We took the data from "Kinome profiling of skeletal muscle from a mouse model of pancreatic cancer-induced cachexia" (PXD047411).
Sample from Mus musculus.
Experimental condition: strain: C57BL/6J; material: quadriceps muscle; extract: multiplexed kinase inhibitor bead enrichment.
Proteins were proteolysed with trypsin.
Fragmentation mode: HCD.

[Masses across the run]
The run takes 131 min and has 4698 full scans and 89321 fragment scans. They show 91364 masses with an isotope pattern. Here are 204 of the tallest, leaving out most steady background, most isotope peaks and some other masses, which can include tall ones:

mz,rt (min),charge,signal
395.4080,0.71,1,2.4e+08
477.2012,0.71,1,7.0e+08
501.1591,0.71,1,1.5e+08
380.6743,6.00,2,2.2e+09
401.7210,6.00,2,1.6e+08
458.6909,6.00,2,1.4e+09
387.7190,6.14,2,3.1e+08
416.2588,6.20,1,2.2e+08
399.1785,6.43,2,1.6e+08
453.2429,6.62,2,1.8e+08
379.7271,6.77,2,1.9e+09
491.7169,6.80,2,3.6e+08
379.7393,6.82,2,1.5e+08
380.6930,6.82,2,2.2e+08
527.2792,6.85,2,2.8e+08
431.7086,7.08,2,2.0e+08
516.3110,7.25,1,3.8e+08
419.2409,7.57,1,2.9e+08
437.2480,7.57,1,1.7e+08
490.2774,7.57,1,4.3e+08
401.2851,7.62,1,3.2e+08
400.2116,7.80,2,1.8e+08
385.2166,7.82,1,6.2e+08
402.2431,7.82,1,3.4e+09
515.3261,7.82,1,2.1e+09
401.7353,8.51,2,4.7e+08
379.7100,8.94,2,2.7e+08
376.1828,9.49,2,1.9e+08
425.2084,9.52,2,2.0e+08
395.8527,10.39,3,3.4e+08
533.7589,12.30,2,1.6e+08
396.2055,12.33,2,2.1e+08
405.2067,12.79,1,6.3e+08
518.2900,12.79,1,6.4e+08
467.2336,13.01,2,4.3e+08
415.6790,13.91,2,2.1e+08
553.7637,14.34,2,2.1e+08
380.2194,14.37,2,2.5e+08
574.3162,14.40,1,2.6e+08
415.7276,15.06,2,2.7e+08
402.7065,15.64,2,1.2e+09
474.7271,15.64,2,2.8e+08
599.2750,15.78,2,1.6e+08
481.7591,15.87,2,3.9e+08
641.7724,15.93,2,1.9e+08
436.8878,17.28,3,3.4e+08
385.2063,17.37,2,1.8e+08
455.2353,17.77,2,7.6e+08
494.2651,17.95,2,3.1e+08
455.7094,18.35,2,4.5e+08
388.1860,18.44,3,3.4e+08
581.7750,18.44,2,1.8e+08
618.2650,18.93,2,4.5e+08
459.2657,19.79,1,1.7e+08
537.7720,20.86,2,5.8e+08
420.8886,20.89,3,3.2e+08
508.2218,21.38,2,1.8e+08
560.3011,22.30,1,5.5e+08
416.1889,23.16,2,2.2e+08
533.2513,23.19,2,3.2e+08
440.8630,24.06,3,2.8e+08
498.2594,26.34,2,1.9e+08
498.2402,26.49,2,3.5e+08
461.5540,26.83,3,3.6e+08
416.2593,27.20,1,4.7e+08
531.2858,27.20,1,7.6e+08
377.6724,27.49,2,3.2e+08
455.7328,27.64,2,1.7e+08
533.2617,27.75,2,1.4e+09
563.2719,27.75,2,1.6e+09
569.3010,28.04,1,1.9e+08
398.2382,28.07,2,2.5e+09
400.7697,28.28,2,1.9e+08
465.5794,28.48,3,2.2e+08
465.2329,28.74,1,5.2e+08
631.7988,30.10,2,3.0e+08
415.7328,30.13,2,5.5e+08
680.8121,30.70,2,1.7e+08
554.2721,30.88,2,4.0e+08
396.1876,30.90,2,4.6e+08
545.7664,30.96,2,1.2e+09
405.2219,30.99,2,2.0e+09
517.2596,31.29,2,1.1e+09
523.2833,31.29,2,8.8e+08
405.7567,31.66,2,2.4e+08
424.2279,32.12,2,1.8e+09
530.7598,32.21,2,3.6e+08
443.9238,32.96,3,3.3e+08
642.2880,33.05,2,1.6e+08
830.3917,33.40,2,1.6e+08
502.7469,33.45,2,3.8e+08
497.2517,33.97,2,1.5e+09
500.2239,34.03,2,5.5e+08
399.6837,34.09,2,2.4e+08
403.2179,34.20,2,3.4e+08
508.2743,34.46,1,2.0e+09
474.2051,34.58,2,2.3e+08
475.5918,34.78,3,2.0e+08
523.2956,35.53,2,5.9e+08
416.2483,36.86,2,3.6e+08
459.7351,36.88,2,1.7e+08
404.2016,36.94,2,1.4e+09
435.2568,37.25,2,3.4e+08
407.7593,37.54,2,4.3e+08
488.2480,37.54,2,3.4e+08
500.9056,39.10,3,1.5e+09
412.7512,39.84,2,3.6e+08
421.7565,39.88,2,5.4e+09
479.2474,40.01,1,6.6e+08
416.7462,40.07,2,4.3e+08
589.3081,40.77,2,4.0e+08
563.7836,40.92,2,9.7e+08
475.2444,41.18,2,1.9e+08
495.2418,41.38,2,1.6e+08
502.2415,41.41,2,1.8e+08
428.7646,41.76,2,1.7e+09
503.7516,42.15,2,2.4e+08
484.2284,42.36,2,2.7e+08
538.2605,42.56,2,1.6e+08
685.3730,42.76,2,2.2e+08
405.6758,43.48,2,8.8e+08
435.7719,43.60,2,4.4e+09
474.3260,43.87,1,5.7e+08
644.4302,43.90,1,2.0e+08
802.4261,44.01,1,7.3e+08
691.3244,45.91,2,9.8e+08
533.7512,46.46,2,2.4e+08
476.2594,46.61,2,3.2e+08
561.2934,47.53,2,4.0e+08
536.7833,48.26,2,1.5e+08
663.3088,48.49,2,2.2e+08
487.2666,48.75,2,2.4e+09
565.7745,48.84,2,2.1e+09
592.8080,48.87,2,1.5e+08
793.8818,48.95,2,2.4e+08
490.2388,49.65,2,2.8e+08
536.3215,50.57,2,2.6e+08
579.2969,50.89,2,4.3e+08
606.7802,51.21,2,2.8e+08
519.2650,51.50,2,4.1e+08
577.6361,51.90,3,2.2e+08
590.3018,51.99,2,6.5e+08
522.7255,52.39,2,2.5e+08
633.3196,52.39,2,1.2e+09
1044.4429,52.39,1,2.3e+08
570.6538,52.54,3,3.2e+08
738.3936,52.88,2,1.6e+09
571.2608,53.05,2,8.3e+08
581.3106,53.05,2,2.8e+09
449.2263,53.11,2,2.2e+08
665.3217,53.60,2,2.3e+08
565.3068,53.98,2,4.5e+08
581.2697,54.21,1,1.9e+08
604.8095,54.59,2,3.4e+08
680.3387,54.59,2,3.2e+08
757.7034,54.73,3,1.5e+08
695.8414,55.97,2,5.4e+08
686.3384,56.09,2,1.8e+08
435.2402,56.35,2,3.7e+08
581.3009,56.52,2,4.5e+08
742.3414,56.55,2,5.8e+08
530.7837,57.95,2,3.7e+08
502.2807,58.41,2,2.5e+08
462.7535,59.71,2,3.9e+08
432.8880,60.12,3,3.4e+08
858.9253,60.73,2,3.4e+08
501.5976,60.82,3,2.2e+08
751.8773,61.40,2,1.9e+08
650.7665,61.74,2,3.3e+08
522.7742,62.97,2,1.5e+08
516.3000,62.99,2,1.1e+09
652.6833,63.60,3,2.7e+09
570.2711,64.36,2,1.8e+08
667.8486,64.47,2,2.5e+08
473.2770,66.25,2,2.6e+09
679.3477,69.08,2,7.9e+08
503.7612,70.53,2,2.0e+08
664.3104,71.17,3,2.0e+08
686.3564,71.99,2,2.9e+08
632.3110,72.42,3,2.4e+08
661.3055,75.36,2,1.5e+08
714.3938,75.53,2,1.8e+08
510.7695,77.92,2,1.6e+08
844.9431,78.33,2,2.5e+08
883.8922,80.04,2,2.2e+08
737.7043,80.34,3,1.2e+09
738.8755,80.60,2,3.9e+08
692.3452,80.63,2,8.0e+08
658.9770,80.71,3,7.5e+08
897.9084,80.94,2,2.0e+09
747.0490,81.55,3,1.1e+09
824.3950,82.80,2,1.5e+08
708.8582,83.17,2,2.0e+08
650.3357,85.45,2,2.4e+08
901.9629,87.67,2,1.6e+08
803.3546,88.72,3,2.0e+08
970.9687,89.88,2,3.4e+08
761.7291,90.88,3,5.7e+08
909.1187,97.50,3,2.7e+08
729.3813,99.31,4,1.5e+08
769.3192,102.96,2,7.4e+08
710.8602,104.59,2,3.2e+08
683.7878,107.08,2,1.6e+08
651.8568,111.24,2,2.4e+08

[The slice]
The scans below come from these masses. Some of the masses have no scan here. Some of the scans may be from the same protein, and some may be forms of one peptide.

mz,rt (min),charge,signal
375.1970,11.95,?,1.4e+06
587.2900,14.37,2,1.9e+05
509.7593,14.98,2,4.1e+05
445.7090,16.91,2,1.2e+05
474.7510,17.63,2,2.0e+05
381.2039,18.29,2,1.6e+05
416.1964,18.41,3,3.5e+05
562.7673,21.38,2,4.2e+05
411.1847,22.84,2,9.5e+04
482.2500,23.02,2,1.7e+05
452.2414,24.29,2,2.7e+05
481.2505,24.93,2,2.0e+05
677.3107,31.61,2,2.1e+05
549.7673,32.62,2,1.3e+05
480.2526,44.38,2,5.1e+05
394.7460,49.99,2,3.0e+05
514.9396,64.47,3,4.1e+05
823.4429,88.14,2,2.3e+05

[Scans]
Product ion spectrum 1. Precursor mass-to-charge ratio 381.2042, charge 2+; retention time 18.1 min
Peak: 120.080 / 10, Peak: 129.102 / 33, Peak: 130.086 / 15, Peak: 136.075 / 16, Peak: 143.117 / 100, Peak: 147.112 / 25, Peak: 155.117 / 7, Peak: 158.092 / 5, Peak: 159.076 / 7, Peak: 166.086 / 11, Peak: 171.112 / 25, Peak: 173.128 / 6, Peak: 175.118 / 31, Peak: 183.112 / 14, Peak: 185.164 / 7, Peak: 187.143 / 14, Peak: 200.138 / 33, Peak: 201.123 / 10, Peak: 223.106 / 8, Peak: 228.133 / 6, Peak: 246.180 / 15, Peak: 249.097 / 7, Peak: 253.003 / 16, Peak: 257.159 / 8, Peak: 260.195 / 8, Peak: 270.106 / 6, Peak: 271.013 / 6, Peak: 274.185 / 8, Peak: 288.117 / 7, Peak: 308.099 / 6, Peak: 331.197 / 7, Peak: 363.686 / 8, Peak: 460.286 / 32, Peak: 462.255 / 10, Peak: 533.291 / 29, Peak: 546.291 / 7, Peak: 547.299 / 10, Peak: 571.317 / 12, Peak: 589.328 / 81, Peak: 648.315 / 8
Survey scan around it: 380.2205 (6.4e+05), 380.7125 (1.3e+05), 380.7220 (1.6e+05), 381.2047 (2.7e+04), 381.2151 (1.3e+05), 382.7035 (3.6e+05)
Call: DLASEVK (0.99)
Source protein: Nebulin-related-anchoring protein (Nrap, Q80XB4)
Ions assigned: 129.102 = y1-H2O, 130.086 = y1-NH3, 147.112 = y1, 201.123 = a2, 246.180 = y2, 462.255 = y4, 533.291 = y5

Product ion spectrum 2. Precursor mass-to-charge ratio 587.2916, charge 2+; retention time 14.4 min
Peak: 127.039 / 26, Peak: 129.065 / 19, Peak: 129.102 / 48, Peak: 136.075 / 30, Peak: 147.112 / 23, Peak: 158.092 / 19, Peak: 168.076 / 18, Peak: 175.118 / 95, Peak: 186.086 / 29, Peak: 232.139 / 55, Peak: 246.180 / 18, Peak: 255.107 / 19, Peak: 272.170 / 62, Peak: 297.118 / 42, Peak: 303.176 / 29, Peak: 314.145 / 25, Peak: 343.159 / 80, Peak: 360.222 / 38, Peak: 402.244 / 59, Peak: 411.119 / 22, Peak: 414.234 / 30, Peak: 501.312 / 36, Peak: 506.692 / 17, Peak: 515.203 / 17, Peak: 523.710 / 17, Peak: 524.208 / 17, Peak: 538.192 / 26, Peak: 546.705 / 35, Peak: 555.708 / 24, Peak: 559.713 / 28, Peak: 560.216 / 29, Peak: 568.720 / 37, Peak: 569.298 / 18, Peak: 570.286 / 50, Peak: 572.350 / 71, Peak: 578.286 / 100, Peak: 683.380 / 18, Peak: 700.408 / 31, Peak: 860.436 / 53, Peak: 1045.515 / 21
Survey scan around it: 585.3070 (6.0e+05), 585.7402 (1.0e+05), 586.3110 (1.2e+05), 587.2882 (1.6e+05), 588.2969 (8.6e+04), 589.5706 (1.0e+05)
Call: QGQC(cam)QAVVQR (0.99)
Source protein: Telethonin (Tcap, O70548)
Ions assigned: 158.092 = a2, 168.076 = b2-H2O, 175.118 = y1, 186.086 = b2, 297.118 = b3-NH3, 303.176 = y2, 314.145 = b3, 402.244 = y3, 501.312 = y4, 572.350 = y5, 578.286 = precursor-H2O++, 683.380 = y6-NH3, 700.408 = y6, 860.436 = y7, 1045.515 = y9

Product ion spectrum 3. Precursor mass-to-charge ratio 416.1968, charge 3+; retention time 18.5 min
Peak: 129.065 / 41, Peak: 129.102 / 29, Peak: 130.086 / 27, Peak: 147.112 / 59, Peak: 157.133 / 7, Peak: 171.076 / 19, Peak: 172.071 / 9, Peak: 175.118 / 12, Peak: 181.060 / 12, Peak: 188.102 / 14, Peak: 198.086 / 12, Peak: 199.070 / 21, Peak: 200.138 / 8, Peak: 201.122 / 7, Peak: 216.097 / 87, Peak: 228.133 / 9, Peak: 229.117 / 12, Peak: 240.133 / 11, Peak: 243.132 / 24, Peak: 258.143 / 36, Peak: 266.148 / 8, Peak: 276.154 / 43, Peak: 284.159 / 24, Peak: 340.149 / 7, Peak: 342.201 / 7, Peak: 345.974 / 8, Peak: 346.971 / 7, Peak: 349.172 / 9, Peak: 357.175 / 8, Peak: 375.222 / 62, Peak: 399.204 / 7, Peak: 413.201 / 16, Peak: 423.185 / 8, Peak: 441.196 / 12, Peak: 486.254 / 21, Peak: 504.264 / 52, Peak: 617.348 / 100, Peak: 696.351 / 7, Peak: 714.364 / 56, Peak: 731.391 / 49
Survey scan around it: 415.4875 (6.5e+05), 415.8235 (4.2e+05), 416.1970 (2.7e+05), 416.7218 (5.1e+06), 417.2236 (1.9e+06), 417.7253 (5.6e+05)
Call: AQALASDHDYR (0.55) or ELMPPQAGM(ox)EK (0.20)
Source protein: Nebulin-related-anchoring protein (Nrap, Q80XB4), if the peptide is right
Ions assigned (top candidate): 175.118 = y1, 423.185 = y7-H2O++

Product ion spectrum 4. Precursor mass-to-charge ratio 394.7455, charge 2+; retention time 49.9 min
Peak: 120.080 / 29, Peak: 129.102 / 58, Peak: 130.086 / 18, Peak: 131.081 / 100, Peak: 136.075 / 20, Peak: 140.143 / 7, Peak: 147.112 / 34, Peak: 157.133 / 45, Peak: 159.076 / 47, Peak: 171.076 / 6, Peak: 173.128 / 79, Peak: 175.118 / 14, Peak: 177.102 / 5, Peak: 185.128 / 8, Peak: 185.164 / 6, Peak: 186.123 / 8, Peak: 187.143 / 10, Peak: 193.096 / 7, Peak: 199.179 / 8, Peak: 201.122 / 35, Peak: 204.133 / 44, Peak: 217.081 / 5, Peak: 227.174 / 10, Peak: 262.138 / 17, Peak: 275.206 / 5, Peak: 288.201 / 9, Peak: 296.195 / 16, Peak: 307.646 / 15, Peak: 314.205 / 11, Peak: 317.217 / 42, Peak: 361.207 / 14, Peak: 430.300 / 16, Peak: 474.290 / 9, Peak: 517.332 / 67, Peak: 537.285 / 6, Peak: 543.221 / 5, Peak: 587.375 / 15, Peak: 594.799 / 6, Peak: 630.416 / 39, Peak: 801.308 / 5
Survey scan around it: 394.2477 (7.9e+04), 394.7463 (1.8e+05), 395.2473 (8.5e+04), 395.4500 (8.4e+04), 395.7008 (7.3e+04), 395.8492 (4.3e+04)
Call: SALELKK (0.40) or SALEKIK (0.30) or GTLLSVAK (0.10)
Source protein: LEK1 (Cenpf, Q155P7), if the peptide is right
Ions assigned (top candidate): 129.102 = y1-H2O, 130.086 = y1-NH3, 131.081 = a2, 147.112 = y1, 159.076 = b2, 275.206 = y2, 517.332 = y4, 630.416 = y5

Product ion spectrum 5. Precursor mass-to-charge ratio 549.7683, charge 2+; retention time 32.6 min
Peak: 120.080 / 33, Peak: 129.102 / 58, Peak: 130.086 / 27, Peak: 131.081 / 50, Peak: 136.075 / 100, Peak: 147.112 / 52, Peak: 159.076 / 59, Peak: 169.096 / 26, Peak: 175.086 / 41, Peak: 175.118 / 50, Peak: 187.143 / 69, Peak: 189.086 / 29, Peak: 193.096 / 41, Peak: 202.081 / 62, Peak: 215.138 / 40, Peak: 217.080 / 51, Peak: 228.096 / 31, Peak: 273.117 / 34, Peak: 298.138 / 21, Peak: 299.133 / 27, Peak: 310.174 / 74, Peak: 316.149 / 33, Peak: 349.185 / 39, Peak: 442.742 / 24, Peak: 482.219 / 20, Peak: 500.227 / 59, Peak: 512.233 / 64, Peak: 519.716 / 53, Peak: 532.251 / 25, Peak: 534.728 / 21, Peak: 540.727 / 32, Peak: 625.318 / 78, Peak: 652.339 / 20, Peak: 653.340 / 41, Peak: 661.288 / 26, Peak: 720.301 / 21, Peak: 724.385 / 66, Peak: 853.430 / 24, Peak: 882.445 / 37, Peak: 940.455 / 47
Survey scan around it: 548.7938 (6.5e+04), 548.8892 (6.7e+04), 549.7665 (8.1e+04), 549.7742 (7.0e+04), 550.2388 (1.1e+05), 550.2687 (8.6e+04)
Call: ASSEVISDYK (0.99)
Source protein: Nebulin-related-anchoring protein (Nrap, Q80XB4)
Ions assigned: 129.102 = y1-H2O, 130.086 = y1-NH3, 131.081 = a2, 136.075 = immonium Y, 147.112 = y1, 159.076 = b2, 228.096 = b3-H2O, 298.138 = int. SEV-H2O, 310.174 = y2, 316.149 = int. SEV, 512.233 = y4, 625.318 = y5, 724.385 = y6, 853.430 = y7, 940.455 = y8

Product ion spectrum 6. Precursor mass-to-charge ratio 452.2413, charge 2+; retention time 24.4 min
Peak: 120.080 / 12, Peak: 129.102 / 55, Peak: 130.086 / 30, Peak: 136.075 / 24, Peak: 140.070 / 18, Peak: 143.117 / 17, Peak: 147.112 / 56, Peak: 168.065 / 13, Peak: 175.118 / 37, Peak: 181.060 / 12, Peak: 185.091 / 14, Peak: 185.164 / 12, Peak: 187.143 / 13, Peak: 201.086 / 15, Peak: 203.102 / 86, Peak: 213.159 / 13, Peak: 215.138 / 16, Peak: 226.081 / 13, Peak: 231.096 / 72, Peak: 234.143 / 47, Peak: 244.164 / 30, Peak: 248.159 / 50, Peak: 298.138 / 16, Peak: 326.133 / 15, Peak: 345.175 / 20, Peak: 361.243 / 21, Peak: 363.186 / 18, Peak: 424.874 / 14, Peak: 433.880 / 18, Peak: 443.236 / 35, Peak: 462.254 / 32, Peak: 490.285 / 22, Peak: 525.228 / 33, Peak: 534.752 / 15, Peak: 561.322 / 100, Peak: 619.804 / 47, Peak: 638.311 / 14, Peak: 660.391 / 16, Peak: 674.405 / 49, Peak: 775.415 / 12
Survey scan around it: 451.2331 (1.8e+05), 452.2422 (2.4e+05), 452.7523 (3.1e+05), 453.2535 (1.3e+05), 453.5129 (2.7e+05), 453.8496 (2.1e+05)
Call: QDVAEITK (0.99)
Source protein: Telethonin (Tcap, O70548)
Ions assigned: 129.102 = y1-H2O, 130.086 = y1-NH3, 147.112 = y1, 226.081 = b2-H2O, 248.159 = y2, 326.133 = b3-NH3, 361.243 = y3, 443.236 = precursor-H2O++, 490.285 = y4, 525.228 = b5-H2O, 561.322 = y5, 638.311 = b6-H2O, 660.391 = y6, 775.415 = y7

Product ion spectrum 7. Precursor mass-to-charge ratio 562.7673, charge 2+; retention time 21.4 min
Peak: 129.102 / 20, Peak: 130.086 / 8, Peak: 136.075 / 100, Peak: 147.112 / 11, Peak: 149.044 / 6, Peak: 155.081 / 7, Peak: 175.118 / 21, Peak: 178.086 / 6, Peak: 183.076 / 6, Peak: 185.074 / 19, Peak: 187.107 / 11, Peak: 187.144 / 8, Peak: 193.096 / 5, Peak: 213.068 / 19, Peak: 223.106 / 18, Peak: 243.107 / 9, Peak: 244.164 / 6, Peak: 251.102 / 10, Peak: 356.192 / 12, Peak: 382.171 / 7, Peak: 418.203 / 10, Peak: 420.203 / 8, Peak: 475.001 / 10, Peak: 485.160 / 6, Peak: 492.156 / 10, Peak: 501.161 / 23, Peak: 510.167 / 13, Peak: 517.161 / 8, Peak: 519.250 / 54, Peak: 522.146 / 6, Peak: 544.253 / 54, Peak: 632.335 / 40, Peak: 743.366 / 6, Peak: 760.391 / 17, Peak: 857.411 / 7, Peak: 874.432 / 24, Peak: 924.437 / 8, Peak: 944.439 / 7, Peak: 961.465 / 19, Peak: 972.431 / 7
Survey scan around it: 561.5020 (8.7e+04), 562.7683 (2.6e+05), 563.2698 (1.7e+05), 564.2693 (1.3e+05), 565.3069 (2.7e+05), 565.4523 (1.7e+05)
Call: YSNQITNER (0.99)
Source protein: Nebulin-related-anchoring protein (Nrap, Q80XB4)
Ions assigned: 136.075 = immonium Y, 175.118 = y1, 223.106 = a2, 243.107 = int. NQ, 251.102 = b2, 356.192 = int. NQI, 418.203 = y3, 519.250 = y4, 632.335 = y5, 743.366 = y6-NH3, 760.391 = y6, 857.411 = y7-NH3, 874.432 = y7, 944.439 = y8-NH3, 961.465 = y8

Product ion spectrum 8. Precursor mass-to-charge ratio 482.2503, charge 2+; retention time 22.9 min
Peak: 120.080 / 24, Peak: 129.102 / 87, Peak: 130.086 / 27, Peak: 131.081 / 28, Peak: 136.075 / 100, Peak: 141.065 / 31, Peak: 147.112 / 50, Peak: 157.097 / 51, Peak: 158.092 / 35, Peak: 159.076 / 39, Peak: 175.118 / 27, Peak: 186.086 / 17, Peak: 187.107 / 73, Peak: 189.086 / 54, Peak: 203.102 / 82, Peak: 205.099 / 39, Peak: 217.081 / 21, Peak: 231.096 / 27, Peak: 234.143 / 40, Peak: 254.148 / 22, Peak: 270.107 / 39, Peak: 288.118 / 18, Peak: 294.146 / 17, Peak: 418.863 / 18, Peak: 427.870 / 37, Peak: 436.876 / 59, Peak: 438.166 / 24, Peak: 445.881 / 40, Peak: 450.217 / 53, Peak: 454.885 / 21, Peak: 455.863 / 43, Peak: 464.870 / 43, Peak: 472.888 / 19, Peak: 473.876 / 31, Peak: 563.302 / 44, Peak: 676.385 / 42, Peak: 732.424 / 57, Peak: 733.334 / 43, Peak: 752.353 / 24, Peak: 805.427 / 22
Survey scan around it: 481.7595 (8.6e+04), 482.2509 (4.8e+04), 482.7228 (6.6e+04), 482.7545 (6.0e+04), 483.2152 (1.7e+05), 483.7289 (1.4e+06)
Call: ASELISESK (0.99)
Source protein: Nebulin-related-anchoring protein (Nrap, Q80XB4)
Ions assigned: 129.102 = y1-H2O, 130.086 = y1-NH3, 131.081 = a2, 141.065 = b2-H2O, 147.112 = y1, 159.076 = b2, 234.143 = y2, 270.107 = b3-H2O, 288.118 = b3, 450.217 = y4, 563.302 = y5, 676.385 = y6, 805.427 = y7

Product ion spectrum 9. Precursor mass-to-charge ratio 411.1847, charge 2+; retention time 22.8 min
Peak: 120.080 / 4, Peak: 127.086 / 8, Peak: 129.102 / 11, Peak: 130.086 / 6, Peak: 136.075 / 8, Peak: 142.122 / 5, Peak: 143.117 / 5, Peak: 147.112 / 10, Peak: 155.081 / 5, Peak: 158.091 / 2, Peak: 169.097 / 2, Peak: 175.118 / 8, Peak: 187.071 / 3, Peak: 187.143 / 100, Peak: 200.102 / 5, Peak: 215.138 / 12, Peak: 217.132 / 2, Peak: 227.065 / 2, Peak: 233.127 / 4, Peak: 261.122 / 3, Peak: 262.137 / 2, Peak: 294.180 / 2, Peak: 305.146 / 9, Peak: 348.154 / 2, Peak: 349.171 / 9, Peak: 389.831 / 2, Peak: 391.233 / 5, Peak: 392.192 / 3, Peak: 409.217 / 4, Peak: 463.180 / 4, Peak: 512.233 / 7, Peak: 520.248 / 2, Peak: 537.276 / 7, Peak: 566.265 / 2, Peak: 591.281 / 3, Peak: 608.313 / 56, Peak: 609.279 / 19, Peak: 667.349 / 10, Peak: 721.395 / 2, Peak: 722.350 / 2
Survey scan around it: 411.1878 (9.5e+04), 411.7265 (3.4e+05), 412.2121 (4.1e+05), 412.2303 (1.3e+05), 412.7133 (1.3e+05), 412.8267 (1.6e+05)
Call: EDGEPFK (0.50)
Source protein: Nebulin-related-anchoring protein (Nrap, Q80XB4), if the peptide is right
Ions assigned: 120.080 = immonium F, 129.102 = y1-H2O, 130.086 = y1-NH3, 147.112 = y1, 227.065 = b2-H2O, 294.180 = y2, 391.233 = y3
Looks chimeric with: TIAQYAR (2+), giving 175.118 = y1, 215.138 = b2, 409.217 = y3, 537.276 = y4, 608.313 = y5, 721.395 = y6

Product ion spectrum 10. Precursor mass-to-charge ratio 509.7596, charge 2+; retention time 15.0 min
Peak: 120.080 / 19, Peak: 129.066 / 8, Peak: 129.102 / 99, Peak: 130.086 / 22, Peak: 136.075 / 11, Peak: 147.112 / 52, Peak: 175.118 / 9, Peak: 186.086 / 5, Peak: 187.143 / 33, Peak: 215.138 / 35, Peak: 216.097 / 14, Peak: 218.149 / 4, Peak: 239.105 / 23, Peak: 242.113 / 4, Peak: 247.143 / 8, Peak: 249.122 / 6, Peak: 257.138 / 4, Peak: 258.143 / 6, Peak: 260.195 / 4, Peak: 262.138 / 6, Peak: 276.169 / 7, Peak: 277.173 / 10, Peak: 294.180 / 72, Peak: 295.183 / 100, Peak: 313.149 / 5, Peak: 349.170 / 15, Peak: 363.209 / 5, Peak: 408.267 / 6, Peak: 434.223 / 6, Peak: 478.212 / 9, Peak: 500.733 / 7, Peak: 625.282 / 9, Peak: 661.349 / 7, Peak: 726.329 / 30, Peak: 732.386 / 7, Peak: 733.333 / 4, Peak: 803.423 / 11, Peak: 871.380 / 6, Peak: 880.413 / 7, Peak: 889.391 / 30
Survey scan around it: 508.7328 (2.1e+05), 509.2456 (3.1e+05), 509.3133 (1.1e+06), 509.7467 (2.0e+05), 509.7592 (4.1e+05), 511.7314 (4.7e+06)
Call: TNAANLSEAK (0.99)
Source protein: Nebulin-related-anchoring protein (Nrap, Q80XB4)
Ions assigned: 129.102 = y1-H2O, 130.086 = y1-NH3, 147.112 = y1, 216.097 = b2, 218.149 = y2, 434.223 = y4, 661.349 = y6, 732.386 = y7, 803.423 = y8
Looks chimeric with: KYTFESDK (2+), giving 262.138 = y2, 349.170 = y3, 478.212 = y4, 625.282 = y5, 726.329 = y6, 871.380 = b7, 889.391 = y7

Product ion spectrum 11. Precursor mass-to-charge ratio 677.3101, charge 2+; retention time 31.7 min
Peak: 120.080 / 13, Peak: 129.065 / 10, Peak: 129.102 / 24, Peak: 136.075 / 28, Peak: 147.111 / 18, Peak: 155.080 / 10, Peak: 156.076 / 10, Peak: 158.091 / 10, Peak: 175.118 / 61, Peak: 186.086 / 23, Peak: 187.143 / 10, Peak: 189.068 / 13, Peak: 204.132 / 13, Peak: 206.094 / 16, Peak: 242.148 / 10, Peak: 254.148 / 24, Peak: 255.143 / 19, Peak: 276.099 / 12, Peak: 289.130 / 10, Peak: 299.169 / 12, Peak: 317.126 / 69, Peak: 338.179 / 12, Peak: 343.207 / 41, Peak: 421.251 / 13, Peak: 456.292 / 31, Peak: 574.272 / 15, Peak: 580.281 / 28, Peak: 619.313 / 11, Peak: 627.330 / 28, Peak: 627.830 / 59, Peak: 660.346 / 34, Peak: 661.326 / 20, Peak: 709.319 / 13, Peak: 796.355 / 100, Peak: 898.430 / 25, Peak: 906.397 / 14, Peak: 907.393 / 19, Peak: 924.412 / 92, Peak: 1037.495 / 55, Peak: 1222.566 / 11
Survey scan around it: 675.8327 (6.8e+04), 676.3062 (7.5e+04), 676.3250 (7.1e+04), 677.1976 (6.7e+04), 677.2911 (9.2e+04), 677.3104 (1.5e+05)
Call: MGQLQSENQYR (0.99)
Source protein: Nebulin-related-anchoring protein (Nrap, Q80XB4)
Ions assigned: 136.075 = immonium Y, 158.091 = y1-NH3, 175.118 = y1, 186.086 = int. GQ, 189.068 = b2, 242.148 = int. QL, 289.130 = a3, 299.169 = int. GQL, 317.126 = b3, 338.179 = y2, 574.272 = y9-H2O++, 580.281 = y4, 709.319 = y5, 796.355 = y6, 906.397 = y7-H2O, 907.393 = y7-NH3, 924.412 = y7, 1037.495 = y8, 1222.566 = y10

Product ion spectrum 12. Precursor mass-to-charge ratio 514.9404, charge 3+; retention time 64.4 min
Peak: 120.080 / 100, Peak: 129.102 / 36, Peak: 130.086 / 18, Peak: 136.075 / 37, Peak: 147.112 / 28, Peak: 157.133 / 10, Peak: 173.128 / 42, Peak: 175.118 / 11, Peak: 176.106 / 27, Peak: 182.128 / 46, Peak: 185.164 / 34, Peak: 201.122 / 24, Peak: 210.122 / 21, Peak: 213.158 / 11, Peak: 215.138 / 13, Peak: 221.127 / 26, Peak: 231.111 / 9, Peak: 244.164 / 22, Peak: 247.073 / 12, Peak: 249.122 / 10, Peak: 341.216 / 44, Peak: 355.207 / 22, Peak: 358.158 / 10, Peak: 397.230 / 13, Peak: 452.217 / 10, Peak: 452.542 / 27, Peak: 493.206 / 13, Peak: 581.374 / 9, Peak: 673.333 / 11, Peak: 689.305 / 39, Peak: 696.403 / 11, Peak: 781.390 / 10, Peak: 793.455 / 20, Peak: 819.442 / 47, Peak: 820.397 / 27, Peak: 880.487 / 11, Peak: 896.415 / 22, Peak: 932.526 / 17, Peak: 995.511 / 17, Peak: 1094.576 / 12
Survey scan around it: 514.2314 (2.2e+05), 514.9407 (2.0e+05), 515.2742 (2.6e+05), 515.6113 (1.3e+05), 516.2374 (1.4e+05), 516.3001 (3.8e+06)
Call: FTTVVDSPDLIHAK (0.99)
Source protein: Nebulin-related-anchoring protein (Nrap, Q80XB4)
Ions assigned: 120.080 = immonium F, 129.102 = y1-H2O, 130.086 = y1-NH3, 147.112 = y1, 201.122 = y2-NH3, 221.127 = a2, 231.111 = b2-H2O, 249.122 = b2, 355.207 = y3, 397.230 = y7++, 581.374 = y5, 696.403 = y6, 793.455 = y7, 880.487 = y8, 995.511 = y9, 1094.576 = y10

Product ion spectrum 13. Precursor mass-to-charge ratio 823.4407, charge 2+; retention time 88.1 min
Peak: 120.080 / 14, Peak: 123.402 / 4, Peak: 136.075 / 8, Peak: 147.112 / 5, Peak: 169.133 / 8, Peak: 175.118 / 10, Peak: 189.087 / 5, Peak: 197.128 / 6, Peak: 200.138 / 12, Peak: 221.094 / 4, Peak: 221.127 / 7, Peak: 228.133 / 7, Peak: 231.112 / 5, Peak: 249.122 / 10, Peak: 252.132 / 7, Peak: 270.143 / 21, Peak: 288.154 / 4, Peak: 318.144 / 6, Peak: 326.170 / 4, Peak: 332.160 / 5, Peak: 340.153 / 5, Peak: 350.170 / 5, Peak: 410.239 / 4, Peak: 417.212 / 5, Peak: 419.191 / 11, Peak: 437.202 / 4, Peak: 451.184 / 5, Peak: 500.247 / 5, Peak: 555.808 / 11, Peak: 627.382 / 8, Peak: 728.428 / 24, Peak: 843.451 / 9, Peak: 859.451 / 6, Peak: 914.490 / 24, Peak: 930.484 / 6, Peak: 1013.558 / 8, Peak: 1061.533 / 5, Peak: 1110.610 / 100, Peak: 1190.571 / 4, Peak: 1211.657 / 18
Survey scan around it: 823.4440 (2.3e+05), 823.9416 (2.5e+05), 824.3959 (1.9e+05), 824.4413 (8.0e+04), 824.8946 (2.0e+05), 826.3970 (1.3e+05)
Call: VSTFTPVADTPELLR (0.99)
Source protein: Nebulin-related-anchoring protein (Nrap, Q80XB4)
Ions assigned: 120.080 = immonium F, 169.133 = int. PV-CO, 175.118 = y1, 189.087 = int. ST, 197.128 = int. PV, 221.127 = int. TF-CO, 231.112 = int. TF-H2O, 249.122 = int. TF, 270.143 = b3-H2O, 288.154 = b3, 332.160 = int. TFT-H2O, 350.170 = int. TFT, 417.212 = b4-H2O, 437.202 = int. STFT, 555.808 = y10++, 627.382 = y5, 728.428 = y6, 843.451 = y7, 914.490 = y8, 1013.558 = y9, 1110.610 = y10, 1211.657 = y11

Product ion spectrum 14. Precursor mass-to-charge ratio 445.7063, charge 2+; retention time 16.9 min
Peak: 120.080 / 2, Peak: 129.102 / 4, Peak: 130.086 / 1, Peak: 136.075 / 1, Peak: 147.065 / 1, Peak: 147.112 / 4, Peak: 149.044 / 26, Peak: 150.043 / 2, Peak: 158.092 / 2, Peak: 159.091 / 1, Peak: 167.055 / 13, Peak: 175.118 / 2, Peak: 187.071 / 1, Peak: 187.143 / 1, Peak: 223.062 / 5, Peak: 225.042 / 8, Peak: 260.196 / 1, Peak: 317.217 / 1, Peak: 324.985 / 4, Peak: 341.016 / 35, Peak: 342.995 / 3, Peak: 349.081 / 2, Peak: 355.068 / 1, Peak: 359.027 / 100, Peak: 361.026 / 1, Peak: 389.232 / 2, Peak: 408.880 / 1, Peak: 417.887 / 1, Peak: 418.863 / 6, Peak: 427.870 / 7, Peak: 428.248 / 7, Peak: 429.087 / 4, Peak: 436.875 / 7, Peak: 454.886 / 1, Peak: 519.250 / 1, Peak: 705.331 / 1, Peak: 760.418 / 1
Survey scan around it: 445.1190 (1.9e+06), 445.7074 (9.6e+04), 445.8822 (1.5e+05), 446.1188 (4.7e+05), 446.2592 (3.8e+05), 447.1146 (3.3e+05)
Call: NAWEQSR (0.90)
Source protein: Nebulin-related-anchoring protein (Nrap, Q80XB4)
Ions assigned: 158.092 = a2, 159.091 = immonium W, 175.118 = y1, 519.250 = y4, 705.331 = y5

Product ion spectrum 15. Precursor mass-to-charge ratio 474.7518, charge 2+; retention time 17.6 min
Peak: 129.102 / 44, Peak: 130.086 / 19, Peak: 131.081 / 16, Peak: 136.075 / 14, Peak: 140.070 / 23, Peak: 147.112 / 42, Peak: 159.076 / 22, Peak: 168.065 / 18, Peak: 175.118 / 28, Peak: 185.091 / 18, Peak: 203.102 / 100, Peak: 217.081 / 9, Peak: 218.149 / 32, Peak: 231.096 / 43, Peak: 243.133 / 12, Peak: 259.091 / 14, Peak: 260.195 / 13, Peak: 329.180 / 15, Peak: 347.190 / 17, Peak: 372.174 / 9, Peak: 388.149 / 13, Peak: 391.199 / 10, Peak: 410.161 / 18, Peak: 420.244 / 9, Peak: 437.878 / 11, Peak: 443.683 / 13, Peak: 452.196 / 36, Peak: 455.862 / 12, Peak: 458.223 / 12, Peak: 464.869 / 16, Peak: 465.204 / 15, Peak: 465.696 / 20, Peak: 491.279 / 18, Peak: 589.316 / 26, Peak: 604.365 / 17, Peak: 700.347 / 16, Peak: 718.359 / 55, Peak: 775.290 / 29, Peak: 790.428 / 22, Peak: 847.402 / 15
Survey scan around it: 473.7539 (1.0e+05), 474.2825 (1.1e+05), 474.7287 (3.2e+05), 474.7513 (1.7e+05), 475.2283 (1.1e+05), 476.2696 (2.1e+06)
Call: ASGELASSVK (0.99)
Source protein: Nebulin-related-anchoring protein (Nrap, Q80XB4)
Ions assigned: 129.102 = y1-H2O, 130.086 = y1-NH3, 131.081 = a2, 147.112 = y1, 159.076 = b2, 420.244 = y4, 458.223 = b5, 491.279 = y5, 604.365 = y6, 790.428 = y8
Looks chimeric with: TEELEEAK (2+), giving 218.149 = y2, 231.096 = b2, 347.190 = y3, 589.316 = y5, 718.359 = y6, 847.402 = y7

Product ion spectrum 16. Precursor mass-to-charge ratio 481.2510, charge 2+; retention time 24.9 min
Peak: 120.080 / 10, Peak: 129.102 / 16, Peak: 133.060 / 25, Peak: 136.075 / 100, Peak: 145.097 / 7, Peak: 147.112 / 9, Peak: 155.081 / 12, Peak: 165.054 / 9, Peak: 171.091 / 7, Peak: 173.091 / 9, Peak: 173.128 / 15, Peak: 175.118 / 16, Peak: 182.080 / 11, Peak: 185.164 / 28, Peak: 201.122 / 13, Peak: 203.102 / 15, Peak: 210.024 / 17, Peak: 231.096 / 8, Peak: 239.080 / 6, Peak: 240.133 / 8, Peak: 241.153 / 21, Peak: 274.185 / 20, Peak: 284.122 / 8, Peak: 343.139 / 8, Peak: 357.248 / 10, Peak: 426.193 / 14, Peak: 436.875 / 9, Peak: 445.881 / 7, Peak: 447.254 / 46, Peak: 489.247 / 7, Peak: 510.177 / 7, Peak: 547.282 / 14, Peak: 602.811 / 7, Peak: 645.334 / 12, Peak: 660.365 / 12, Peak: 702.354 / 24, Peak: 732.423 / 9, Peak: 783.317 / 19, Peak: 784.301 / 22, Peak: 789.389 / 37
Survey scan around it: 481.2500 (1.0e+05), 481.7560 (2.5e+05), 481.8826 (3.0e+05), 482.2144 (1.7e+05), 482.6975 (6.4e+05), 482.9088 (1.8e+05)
Call: ATELASDVR (0.99)
Source protein: Nebulin-related-anchoring protein (Nrap, Q80XB4)
Ions assigned: 145.097 = a2, 155.081 = b2-H2O, 173.091 = b2, 175.118 = y1, 274.185 = y2, 284.122 = b3-H2O, 547.282 = y5, 660.365 = y6

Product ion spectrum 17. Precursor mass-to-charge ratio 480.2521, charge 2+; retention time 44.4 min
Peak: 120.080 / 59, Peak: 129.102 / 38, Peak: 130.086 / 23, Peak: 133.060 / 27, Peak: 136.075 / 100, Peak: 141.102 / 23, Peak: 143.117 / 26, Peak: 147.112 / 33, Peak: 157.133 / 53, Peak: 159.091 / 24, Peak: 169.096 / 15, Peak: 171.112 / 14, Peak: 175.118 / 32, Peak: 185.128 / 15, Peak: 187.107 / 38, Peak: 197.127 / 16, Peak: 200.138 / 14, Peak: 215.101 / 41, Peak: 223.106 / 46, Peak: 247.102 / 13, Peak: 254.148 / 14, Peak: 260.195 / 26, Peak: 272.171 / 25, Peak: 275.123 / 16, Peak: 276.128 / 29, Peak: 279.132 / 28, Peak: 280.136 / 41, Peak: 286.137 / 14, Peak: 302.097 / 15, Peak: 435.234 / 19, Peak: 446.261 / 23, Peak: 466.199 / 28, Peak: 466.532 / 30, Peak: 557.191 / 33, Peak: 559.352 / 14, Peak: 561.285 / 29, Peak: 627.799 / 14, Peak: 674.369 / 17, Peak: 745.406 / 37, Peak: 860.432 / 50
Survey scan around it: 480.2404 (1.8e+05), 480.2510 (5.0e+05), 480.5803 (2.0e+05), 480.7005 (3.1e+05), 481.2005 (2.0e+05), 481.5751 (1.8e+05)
Call: VDALDGEIK (0.99)
Source protein: Keratin, type II cytoskeletal 73 (Krt73, Q6NXH9) (or a close relative), a common contaminant
Ions assigned: 129.102 = y1-H2O, 130.086 = y1-NH3, 147.112 = y1, 187.107 = a2, 215.101 = b2, 260.195 = y2, 286.137 = b3, 302.097 = int. DGE, 446.261 = y4, 561.285 = y5, 674.369 = y6, 745.406 = y7, 860.432 = y8

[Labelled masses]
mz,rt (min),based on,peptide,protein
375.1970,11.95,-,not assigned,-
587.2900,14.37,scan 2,QGQC(cam)QAVVQR,Tcap
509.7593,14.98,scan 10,TNAANLSEAK,Nrap
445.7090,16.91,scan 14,NAWEQSR,Nrap
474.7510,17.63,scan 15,ASGELASSVK,Nrap
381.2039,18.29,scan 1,DLASEVK,Nrap
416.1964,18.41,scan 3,AQALASDHDYR (uncertain),"Nrap, if the peptide is right"
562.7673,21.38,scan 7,YSNQITNER,Nrap
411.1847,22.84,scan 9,EDGEPFK (uncertain),"Nrap, if the peptide is right"
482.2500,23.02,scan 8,ASELISESK,Nrap
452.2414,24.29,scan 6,QDVAEITK,Tcap
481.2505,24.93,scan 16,ATELASDVR,Nrap
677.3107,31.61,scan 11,MGQLQSENQYR,Nrap
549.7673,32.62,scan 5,ASSEVISDYK,Nrap
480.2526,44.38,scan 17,VDALDGEIK,"Krt73 (or a close relative), a contaminant"
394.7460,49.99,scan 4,SALELKK (only a guess),"Cenpf, if the peptide is right"
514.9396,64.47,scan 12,FTTVVDSPDLIHAK,Nrap
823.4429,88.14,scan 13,VSTFTPVADTPELLR,Nrap

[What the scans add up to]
- Scans 1, 5, 7, 8, 10, 11, 12, 13, 14, 15 and 16: 11 peptides of Nebulin-related-anchoring protein (Nrap, Q80XB4). These scans cover residues 199-213, 253-261, 570-579, 812-818, 1052-1061, 1192-1200, 1224-1232, 1259-1268, 1334-1344, 1453-1466 and 1514-1520 of its 1728 residues. Scans 3 and 9 may belong here too.
- Scans 2 and 6: 2 peptides of Telethonin (Tcap, O70548). These scans cover residues 54-63 and 131-138 of its 167 residues.